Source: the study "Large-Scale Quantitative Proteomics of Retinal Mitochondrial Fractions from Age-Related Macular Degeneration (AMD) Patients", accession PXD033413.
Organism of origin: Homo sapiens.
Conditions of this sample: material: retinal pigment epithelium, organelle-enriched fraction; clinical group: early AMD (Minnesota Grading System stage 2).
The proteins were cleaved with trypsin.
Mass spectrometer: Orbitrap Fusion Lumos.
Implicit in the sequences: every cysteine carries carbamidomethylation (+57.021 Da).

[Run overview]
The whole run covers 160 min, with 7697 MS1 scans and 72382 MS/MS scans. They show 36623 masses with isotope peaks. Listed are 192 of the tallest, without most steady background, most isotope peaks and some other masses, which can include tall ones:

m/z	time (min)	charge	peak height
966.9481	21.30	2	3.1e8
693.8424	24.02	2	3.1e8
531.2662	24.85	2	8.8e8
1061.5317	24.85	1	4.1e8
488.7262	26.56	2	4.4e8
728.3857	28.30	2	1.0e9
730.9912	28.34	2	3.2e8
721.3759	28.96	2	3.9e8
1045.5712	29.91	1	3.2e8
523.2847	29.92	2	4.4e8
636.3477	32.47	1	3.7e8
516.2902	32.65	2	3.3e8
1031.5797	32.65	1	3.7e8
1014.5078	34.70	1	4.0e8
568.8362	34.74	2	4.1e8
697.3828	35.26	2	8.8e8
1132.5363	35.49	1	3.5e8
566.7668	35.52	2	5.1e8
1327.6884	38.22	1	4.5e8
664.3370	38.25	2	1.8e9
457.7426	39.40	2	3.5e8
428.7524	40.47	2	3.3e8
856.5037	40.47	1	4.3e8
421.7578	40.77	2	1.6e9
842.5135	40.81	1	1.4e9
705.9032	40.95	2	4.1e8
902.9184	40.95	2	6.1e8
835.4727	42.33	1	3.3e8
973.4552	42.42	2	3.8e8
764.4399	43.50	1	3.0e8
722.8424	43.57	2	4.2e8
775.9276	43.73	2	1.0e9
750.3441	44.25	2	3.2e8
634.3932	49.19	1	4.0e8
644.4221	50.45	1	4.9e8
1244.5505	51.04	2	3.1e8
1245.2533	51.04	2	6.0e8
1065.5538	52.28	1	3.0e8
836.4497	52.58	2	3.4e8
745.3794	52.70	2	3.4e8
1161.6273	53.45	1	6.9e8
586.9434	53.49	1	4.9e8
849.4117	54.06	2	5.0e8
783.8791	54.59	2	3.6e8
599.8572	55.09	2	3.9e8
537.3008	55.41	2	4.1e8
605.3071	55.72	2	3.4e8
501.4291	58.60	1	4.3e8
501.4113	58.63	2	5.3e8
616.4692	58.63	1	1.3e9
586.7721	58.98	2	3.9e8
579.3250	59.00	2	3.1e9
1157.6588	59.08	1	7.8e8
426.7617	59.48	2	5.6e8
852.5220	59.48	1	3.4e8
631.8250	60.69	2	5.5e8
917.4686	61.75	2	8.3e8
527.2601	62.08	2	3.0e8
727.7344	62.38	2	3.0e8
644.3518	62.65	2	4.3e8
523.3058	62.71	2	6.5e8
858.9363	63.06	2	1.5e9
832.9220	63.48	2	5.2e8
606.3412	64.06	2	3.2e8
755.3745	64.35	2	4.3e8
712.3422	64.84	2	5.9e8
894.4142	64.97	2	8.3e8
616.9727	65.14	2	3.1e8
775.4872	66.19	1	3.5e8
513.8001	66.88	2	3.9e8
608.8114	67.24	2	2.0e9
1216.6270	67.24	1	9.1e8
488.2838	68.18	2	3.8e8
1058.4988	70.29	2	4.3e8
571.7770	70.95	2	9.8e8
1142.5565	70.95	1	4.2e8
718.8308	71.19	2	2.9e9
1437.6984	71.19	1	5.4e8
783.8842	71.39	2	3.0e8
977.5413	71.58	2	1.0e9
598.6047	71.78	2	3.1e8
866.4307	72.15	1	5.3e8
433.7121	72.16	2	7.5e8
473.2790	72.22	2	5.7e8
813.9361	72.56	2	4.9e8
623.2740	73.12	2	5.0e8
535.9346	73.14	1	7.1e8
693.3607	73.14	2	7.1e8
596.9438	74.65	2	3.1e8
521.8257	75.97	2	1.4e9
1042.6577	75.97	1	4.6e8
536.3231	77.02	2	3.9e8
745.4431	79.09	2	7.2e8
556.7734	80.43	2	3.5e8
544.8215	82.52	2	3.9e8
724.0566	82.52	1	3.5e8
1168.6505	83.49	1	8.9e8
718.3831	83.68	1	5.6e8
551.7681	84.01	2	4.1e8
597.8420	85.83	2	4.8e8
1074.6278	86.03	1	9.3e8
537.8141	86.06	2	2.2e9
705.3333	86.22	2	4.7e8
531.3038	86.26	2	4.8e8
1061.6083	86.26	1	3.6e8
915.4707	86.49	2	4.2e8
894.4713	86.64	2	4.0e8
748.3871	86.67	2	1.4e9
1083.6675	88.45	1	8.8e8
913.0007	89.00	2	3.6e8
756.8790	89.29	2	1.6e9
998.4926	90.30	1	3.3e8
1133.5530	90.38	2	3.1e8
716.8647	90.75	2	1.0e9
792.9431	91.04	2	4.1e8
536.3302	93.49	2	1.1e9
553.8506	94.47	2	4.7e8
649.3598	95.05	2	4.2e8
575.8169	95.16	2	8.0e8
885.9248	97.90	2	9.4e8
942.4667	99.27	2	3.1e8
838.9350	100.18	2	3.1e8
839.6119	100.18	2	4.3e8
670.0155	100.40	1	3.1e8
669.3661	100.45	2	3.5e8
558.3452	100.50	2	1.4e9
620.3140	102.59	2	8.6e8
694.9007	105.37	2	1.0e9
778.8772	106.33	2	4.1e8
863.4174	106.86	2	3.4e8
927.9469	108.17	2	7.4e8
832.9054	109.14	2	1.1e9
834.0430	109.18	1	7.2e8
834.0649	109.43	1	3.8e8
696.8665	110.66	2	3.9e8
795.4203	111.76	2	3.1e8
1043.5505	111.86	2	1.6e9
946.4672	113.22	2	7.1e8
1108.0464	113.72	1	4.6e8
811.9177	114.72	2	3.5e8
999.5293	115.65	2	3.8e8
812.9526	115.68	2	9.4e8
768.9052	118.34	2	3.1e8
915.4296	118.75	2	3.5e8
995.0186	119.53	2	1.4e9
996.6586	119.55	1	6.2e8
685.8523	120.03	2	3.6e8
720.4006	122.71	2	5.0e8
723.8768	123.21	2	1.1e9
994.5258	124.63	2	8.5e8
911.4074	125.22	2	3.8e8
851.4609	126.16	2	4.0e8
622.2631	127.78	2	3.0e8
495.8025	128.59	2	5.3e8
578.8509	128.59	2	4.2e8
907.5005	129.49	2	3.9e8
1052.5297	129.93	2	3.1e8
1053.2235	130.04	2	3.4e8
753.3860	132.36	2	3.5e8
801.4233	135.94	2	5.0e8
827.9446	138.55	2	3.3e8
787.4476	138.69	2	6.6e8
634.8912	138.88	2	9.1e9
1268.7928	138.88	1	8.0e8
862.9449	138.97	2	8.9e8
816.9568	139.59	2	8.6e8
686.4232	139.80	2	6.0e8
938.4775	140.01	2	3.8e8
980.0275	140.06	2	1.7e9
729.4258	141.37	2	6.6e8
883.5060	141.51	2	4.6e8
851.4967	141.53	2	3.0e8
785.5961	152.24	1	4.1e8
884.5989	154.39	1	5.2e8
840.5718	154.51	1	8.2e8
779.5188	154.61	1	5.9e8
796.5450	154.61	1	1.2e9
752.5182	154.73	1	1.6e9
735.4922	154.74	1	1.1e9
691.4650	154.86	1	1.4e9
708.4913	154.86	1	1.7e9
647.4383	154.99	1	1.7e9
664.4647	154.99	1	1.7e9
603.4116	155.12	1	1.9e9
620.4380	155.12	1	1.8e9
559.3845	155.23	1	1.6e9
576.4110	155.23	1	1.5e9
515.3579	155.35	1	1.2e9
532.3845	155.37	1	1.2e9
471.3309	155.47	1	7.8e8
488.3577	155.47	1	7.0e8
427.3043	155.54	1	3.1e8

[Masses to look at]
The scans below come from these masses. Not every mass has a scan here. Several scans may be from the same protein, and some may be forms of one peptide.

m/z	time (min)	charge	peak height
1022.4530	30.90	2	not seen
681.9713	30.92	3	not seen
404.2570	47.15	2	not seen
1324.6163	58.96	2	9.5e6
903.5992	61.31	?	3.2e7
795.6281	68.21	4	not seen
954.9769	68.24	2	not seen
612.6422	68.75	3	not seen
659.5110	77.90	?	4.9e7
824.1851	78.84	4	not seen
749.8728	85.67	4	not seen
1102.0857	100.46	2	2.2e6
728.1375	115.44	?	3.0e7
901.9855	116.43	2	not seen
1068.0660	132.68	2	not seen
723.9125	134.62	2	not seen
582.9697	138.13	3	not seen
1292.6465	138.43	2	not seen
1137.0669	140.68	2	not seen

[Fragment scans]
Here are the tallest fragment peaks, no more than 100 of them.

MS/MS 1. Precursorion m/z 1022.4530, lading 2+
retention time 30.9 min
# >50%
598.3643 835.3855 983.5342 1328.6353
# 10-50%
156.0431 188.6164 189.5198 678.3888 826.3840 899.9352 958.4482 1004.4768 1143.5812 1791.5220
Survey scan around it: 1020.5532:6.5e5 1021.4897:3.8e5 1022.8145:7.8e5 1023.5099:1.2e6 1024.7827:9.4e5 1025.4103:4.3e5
Sequence: VCDPEDGQCPCKPGVIGR - highly likely, 90%
From: Cadherin EGF LAG seven-pass G-type receptor 2 (CELSR2, Q9HCU4)
Fragment ions: 598.3643 (y(6)); 983.5342 (y(9)); 1143.5812 (y(10)); 1328.6353 (y(12)); 835.3855 (y(15)++); 826.3840 (y(15)-H2O++)

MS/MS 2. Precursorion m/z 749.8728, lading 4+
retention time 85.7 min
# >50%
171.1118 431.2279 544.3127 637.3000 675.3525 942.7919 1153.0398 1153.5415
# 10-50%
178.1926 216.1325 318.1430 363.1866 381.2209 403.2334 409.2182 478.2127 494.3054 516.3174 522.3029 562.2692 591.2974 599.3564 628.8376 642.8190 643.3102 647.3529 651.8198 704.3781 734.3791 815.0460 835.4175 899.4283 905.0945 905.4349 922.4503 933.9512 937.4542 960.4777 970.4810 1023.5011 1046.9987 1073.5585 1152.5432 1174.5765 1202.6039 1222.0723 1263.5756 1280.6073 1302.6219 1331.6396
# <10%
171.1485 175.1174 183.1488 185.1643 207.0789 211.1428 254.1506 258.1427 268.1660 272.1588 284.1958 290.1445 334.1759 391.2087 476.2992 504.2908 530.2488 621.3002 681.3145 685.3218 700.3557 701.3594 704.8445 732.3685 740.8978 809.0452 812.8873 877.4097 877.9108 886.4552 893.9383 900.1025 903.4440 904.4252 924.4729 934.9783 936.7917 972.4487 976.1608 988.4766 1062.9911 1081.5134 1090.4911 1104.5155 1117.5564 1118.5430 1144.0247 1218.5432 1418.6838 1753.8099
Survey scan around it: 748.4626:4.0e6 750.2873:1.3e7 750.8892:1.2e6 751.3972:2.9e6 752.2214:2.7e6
Sequence: AVLGTIHPDPEIEESKQETSMILDSEK - almost certain, 99%
From: Transport and Golgi organization protein 1 homolog (MIA3, Q5JRA6)
Fragment ions: 363.1866 (y(3)); 478.2127 (y(4)); 591.2974 (y(5)); 704.3781 (y(6)); 835.4175 (y(7)); 922.4503 (y(8)); 1023.5011 (y(9)); 1152.5432 (y(10)); 1280.6073 (y(11)); 704.8445 (y(12)++); 812.8873 (y(14)++); 1753.8099 (y(15)); 877.4097 (y(15)++); 933.9512 (y(16)++); 1046.9987 (y(18)++); 1104.5155 (y(19)++); 1153.0398 (y(20)++); 905.0945 (y(24)+++); 942.7919 (y(25)+++); 171.1118 (b(2)); 284.1958 (b(3)); 258.1427 (y(2)-H2O); 905.4349 (y(8)-NH3); 1263.5756 (y(11)-NH3); 1144.0247 (y(20)-H2O++); 254.1506 (int(LGT-H2O)); 272.1588 (int(LGT)); 409.2182 (int(GTIH)); 877.9108 (y(15)++ isotope); 1153.5415 (y(20)++ isotope)

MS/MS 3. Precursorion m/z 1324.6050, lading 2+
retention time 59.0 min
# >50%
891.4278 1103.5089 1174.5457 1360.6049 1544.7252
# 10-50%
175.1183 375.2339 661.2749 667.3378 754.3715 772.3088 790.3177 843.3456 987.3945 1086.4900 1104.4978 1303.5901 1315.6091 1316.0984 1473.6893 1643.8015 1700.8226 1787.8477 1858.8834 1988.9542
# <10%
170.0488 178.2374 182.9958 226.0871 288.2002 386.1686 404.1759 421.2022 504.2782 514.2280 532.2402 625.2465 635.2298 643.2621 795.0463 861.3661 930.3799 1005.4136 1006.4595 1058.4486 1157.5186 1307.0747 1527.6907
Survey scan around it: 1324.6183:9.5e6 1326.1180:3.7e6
Sequence: TGSSAQEEASGVALGEAPDHSYESLR - almost certain, 99%
From: Delta(3,5)-Delta(2,4)-dienoyl-CoA isomerase, mitochondrial (ECH1, Q13011)
Fragment ions: 175.1183 (y(1)); 288.2002 (y(2)); 375.2339 (y(3)); 504.2782 (y(4)); 667.3378 (y(5)); 754.3715 (y(6)); 891.4278 (y(7)); 1006.4595 (y(8)); 1103.5089 (y(9)); 1174.5457 (y(10)); 1303.5901 (y(11)); 1360.6049 (y(12)); 1473.6893 (y(13)); 1544.7252 (y(14)); 1643.8015 (y(15)); 1700.8226 (y(16)); 1787.8477 (y(17)); 1858.8834 (y(18)); 404.1759 (b(5)); 532.2402 (b(6)); 661.2749 (b(7)); 790.3177 (b(8)); 861.3661 (b(9)); 1005.4136 (b(11)); 386.1686 (b(5)-H2O); 514.2280 (b(6)-H2O); 643.2621 (b(7)-H2O); 772.3088 (b(8)-H2O); 843.3456 (b(9)-H2O); 930.3799 (b(10)-H2O); 987.3945 (b(11)-H2O); 1157.5186 (b(13)-H2O); 1527.6907 (b(17)-H2O); 1315.6091 (precursor-H2O++); 1316.0984 (precursor-NH3++)

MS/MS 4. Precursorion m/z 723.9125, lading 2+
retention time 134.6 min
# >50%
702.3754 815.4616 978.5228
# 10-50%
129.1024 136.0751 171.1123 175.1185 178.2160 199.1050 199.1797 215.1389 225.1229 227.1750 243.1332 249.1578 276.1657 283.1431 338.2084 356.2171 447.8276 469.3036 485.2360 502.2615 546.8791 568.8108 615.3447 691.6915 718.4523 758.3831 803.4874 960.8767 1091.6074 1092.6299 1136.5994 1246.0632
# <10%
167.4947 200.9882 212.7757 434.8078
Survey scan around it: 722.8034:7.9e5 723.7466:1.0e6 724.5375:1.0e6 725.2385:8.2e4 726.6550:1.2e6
Sequence: ELLLYLSLPETR - almost certain, 99%
From: Alpha-1-syntrophin (SNTA1, Q13424)
Fragment ions: 175.1185 (y(1)); 276.1657 (y(2)); 502.2615 (y(4)); 615.3447 (y(5)); 702.3754 (y(6)); 815.4616 (y(7)); 978.5228 (y(8)); 1091.6074 (y(9)); 243.1332 (b(2)); 356.2171 (b(3)); 469.3036 (b(4)); 485.2360 (y(4)-NH3); 225.1229 (b(2)-H2O); 338.2084 (b(3)-H2O); 215.1389 (a(2)); 199.1797 (int(LL-CO)); 227.1750 (int(LL)); 136.0751 (imm Y)

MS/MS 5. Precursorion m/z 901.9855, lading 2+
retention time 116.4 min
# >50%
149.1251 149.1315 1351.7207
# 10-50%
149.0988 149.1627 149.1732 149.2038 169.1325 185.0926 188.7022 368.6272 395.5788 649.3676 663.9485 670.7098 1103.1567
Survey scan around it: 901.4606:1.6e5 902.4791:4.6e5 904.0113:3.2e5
Sequence: SPAPVPVTYELPTLYR - about even, 60%
From: Isoform 2 of Breast carcinoma-amplified sequence 4 (BCAS4, Q8TDM0-2) (or a close relative), if the peptide is right
Fragment ions: 649.3676 (y(5)); 1351.7207 (y(11)); 185.0926 (b(2))

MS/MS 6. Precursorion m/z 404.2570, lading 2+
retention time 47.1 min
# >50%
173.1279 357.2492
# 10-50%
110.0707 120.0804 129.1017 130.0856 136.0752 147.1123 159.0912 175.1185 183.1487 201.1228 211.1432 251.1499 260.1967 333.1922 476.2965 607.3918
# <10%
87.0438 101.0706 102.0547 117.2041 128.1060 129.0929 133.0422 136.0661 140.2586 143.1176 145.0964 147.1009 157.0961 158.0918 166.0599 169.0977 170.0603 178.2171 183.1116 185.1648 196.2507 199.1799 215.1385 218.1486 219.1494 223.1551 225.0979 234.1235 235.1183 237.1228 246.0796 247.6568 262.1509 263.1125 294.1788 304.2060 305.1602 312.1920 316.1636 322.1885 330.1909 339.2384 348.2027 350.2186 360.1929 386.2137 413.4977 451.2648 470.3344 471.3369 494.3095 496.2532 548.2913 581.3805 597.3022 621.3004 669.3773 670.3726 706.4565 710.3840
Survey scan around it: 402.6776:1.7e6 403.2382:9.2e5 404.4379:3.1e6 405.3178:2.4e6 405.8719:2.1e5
Sequence: TVLHPLK - almost certain, 99%
From: Protein YIPF5 (YIPF5, Q969M3)
Fragment ions: 147.1123 (y(1)); 260.1967 (y(2)); 357.2492 (y(3)); 494.3095 (y(4)); 247.6568 (y(4)++); 607.3918 (y(5)); 706.4565 (y(6)); 201.1228 (b(2)); 451.2648 (b(4)); 129.1017 (y(1)-H2O); 130.0856 (y(1)-NH3); 339.2384 (y(3)-H2O); 476.2965 (y(4)-H2O); 183.1116 (b(2)-H2O); 173.1279 (a(2)); 183.1487 (int(PL-CO)); 211.1432 (int(PL)); 223.1551 (int(LH-CO)); 235.1183 (int(HP)); 251.1499 (int(LH)); 348.2027 (int(LHP)); 350.2186 (int(VLH)); 110.0707 (imm H)

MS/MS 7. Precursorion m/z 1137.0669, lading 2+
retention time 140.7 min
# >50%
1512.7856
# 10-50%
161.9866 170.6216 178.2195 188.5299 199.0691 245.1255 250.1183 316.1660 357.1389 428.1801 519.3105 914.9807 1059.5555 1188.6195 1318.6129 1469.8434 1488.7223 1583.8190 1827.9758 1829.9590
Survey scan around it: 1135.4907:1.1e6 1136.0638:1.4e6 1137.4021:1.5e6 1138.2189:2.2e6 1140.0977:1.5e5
Sequence: DTGTAPFAPNLEEINNILESK - highly likely, 90%
From: Cordon-bleu protein-like 1 (COBLL1, Q53SF7)
Fragment ions: 1059.5555 (y(9)); 1188.6195 (y(10)); 1512.7856 (y(13)); 1583.8190 (y(14)); 1827.9758 (y(16)); 199.0691 (b(2)-H2O); 357.1389 (b(4)-H2O); 428.1801 (b(5)-H2O); 245.1255 (int(PF)); 316.1660 (int(APF))

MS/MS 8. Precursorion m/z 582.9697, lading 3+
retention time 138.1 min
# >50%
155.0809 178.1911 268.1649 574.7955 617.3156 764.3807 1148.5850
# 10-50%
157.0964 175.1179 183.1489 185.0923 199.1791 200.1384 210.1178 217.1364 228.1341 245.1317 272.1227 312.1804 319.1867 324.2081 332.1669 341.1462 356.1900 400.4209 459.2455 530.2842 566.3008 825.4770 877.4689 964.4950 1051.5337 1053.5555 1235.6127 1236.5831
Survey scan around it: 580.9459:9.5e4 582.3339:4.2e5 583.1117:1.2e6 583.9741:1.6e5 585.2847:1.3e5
Sequence: GPLMLSPSSLFSAFHR - almost certain, 99%
From: Phosphatidate phosphatase LPIN2 (LPIN2, Q92539)
Fragment ions: 175.1179 (y(1)); 312.1804 (y(2)); 459.2455 (y(3)); 530.2842 (y(4)); 617.3156 (y(5)); 764.3807 (y(6)); 877.4689 (y(7)); 964.4950 (y(8)); 1051.5337 (y(9)); 1148.5850 (y(10)); 574.7955 (y(10)++); 1235.6127 (y(11)); 155.0809 (b(2)); 268.1649 (b(3)); 157.0964 (int(SP-CO)); 185.0923 (int(SP)); 217.1364 (int(LM-CO)); 245.1317 (int(LM)); 272.1227 (int(SPS))

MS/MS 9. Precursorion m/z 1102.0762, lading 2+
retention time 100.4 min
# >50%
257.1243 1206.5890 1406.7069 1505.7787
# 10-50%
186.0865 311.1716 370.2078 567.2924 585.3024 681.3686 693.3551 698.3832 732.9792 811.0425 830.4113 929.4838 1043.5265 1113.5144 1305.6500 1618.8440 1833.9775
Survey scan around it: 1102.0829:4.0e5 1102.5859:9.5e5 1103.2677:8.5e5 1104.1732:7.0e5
Sequence: NAALNTIVTVYNVHGDQVFK - almost certain, 99%
From: Cytoskeleton-associated protein 5 (CKAP5, Q14008)
Fragment ions: 693.3551 (y(6)); 830.4113 (y(7)); 929.4838 (y(8)); 1043.5265 (y(9)); 1206.5890 (y(10)); 1305.6500 (y(11)); 1406.7069 (y(12)); 1505.7787 (y(13)); 1618.8440 (y(14)); 186.0865 (b(2)); 257.1243 (b(3)); 370.2078 (b(4)); 585.3024 (b(6)); 698.3832 (b(7)); 567.2924 (b(6)-H2O)

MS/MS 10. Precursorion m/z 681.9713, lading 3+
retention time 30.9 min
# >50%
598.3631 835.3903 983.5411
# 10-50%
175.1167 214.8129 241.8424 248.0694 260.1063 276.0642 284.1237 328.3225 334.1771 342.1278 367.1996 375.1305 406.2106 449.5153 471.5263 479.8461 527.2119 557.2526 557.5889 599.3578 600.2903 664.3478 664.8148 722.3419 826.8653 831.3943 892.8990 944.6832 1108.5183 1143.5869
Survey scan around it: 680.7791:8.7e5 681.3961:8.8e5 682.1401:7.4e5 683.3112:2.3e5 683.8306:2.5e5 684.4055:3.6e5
Same neutral mass as scan 1, in a different charge state and at about the same time. Recurring here: that scan's y(6), y(9), y(10) and y(15)++.
Sequence: VCDPEDGQCPCKPGVIGR - highly likely, 90%
From: Cadherin EGF LAG seven-pass G-type receptor 2 (CELSR2, Q9HCU4)
Fragment ions: 175.1167 (y(1)); 598.3631 (y(6)); 983.5411 (y(9)); 1143.5869 (y(10)); 722.3419 (y(13)++); 835.3903 (y(15)++); 892.8990 (y(16)++); 260.1063 (b(2)); 375.1305 (b(3)); 826.8653 (y(15)-NH3++); 248.0694 (int(CD-CO)); 276.0642 (int(CD)); 342.1278 (int(DPE))

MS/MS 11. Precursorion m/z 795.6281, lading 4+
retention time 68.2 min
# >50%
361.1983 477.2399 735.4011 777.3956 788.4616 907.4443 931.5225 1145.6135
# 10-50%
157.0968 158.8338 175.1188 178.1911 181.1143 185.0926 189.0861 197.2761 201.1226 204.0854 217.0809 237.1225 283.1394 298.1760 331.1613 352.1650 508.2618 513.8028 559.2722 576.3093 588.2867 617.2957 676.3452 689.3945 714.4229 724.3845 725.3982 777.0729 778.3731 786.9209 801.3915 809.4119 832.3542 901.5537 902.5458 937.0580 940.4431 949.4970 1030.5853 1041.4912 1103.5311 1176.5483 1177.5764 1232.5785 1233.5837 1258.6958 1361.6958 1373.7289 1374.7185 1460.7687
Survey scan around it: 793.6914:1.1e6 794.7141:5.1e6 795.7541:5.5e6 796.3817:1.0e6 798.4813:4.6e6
Sequence: SPIIIHDDNSSDKDREDSITYTTVDWR at M+1 - highly likely, 90%
From: Bridge-like lipid transfer protein family member 1 (BLTP1, Q2LD37)
Fragment ions: 175.1188 (y(1)); 361.1983 (y(2)); 676.3452 (y(5)); 777.3956 (y(6)); 940.4431 (y(7)); 1041.4912 (y(8)); 185.0926 (b(2)); 298.1760 (b(3)); 157.0968 (a(2))

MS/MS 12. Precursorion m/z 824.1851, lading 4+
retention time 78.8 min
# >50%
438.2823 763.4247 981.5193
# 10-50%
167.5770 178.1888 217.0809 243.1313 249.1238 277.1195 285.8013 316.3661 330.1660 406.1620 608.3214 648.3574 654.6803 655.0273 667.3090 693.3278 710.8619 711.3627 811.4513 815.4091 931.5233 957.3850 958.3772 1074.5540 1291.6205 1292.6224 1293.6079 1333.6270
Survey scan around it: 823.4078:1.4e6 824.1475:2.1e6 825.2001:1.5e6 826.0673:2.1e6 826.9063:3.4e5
Sequence: RAPLPPMPASQSVPQDLAHIQERPASCIVK - about even, 60%
From: Cordon-bleu protein-like 1 (COBLL1, Q53SF7), if the peptide is right
Fragment ions: 811.4513 (y(14)++); 981.5193 (y(17)++); 654.6803 (y(17)+++); 1074.5540 (y(19)++); 438.2823 (b(4)); 763.4247 (b(7)); 931.5233 (b(9)); 710.8619 (y(12)-NH3++); 608.3214 (b(12)-H2O++); 711.3627 (y(12)-NH3++ isotope)

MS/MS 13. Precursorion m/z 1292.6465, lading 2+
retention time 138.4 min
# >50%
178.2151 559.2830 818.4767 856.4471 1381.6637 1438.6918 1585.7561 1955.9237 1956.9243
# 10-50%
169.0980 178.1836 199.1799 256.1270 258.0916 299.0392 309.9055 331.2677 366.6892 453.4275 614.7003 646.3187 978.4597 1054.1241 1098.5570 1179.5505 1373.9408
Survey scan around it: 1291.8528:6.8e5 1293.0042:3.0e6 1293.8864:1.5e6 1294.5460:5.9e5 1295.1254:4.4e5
Sequence: LLPASFPCIFGPGENQPLSPEASR - highly likely, 90%
From: 5-oxoprolinase (OPLAH, O14841)
Fragment ions: 559.2830 (y(5)); 646.3187 (y(6)); 856.4471 (y(8)); 1098.5570 (y(10)); 1381.6637 (y(13)); 1438.6918 (y(14)); 1585.7561 (y(15)); 1955.9237 (y(18)); 978.4597 (y(18)++); 1179.5505 (y(22)++); 199.1799 (a(2)); 169.0980 (int(PA)); 256.1270 (int(PAS)); 258.0916 (int(PC)); 1956.9243 (y(18) isotope)

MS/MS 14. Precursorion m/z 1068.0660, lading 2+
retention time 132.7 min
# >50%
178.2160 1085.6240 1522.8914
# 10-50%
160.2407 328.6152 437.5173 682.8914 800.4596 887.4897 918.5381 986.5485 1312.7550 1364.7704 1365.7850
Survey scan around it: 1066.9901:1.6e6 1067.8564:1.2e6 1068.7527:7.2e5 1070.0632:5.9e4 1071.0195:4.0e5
Sequence: SYSTSSPINIVVSSAGLSPIR - highly likely, 90%
From: Catenin delta-2 (CTNND2, Q9UQB3)
Fragment ions: 800.4596 (y(8)); 887.4897 (y(9)); 986.5485 (y(10)); 1085.6240 (y(11)); 1312.7550 (y(13)); 1522.8914 (y(15))

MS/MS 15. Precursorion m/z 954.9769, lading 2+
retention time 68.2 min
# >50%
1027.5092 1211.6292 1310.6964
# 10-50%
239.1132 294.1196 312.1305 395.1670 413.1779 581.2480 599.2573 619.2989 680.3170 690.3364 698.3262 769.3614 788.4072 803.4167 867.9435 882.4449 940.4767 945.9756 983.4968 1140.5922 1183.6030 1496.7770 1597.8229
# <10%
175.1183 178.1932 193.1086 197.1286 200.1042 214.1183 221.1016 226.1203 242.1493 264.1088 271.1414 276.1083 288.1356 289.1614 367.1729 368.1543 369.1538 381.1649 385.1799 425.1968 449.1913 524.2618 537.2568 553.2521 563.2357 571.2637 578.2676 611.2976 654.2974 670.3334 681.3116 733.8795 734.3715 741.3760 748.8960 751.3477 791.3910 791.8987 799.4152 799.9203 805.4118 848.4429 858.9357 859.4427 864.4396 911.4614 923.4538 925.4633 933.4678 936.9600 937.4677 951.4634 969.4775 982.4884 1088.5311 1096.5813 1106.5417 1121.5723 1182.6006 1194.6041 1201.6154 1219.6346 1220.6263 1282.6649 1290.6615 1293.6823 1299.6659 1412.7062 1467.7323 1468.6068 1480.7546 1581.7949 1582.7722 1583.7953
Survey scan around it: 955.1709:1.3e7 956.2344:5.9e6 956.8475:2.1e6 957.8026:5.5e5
Sequence: SSHTWVALSHIAGLCNR - almost certain, 99%
From: Sodium/potassium-transporting ATPase subunit alpha-3 (ATP1A3, P13637)
Fragment ions: 175.1183 (y(1)); 289.1614 (y(2)); 449.1913 (y(3)); 619.2989 (y(5)); 690.3364 (y(6)); 803.4167 (y(7)); 940.4767 (y(8)); 1027.5092 (y(9)); 1140.5922 (y(10)); 1211.6292 (y(11)); 1310.6964 (y(12)); 1496.7770 (y(13)); 748.8960 (y(13)++); 1597.8229 (y(14)); 799.4152 (y(14)++); 867.9435 (y(15)++); 911.4614 (y(16)++); 312.1305 (b(3)); 413.1779 (b(4)); 599.2573 (b(5)); 698.3262 (b(6)); 769.3614 (b(7)); 882.4449 (b(8)); 969.4775 (b(9)); 1106.5417 (b(10)); 1290.6615 (b(12)); 923.4538 (y(8)-NH3); 1194.6041 (y(11)-NH3); 1293.6823 (y(12)-NH3); 858.9357 (y(15)-H2O++); 294.1196 (b(3)-H2O); 395.1670 (b(4)-H2O); 581.2480 (b(5)-H2O); 680.3170 (b(6)-H2O); 751.3477 (b(7)-H2O); 864.4396 (b(8)-H2O); 951.4634 (b(9)-H2O); 1088.5311 (b(10)-H2O); 1201.6154 (b(11)-H2O); 385.1799 (a(4)); 571.2637 (a(5)); 670.3334 (a(6)); 945.9756 (precursor-H2O++); 221.1016 (int(HT-H2O)); 239.1132 (int(HT)); 242.1493 (int(IAG)); 288.1356 (int(TW)); 524.2618 (int(HTWV)); 799.9203 (y(14)++ isotope); 859.4427 (y(15)-H2O++ isotope)

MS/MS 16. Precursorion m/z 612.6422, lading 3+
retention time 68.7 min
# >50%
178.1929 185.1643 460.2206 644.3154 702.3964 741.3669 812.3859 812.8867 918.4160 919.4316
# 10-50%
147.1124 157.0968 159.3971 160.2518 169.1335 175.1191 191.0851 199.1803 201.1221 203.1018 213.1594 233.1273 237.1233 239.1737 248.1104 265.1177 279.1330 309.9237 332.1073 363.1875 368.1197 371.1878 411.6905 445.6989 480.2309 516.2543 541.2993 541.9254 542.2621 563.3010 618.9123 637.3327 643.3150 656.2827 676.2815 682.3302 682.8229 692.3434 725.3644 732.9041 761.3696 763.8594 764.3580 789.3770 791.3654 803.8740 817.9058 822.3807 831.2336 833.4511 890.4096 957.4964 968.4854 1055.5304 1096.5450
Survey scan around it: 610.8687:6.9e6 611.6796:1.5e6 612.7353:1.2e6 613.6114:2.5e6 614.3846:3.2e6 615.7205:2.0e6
Sequence: LVPYGNHSYLESLTDK - almost certain, 99%
From: Beclin-1 (BECN1, Q14457)
Fragment ions: 147.1124 (y(1)); 363.1875 (y(3)); 563.3010 (y(5)); 692.3434 (y(6)); 968.4854 (y(8)); 1055.5304 (y(9)); 682.3302 (y(12)++); 763.8594 (y(13)++); 812.3859 (y(14)++); 541.9254 (y(14)+++); 213.1594 (b(2)); 516.2543 (b(9)++); 803.8740 (y(14)-NH3++); 764.3580 (b(7)-NH3); 185.1643 (a(2)); 656.2827 (int(PYGNHS)); 542.2621 (y(14)+++ isotope); 812.8867 (y(14)++ isotope)

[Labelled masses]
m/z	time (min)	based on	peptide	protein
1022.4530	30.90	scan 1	VCDPEDGQCPCKPGVIGR	CELSR2
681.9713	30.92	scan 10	VCDPEDGQCPCKPGVIGR	CELSR2
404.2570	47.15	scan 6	TVLHPLK	YIPF5
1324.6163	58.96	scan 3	TGSSAQEEASGVALGEAPDHSYESLR	ECH1
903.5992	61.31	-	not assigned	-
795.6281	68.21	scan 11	SPIIIHDDNSSDKDREDSITYTTVDWR at M+1	BLTP1
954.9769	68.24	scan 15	SSHTWVALSHIAGLCNR	ATP1A3
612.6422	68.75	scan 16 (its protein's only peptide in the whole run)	LVPYGNHSYLESLTDK	BECN1 (rests on one peptide)
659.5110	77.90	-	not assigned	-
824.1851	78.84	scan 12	RAPLPPMPASQSVPQDLAHIQERPASCIVK (uncertain)	COBLL1, if the peptide is right
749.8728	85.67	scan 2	AVLGTIHPDPEIEESKQETSMILDSEK	MIA3
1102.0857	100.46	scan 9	NAALNTIVTVYNVHGDQVFK	CKAP5
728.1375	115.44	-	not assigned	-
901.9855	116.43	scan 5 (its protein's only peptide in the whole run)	SPAPVPVTYELPTLYR (uncertain)	BCAS4 (or a close relative), if the peptide is right (rests on one peptide)
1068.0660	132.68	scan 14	SYSTSSPINIVVSSAGLSPIR	CTNND2
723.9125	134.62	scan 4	ELLLYLSLPETR	SNTA1
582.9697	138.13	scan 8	GPLMLSPSSLFSAFHR	LPIN2
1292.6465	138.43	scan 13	LLPASFPCIFGPGENQPLSPEASR	OPLAH
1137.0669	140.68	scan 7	DTGTAPFAPNLEEINNILESK	COBLL1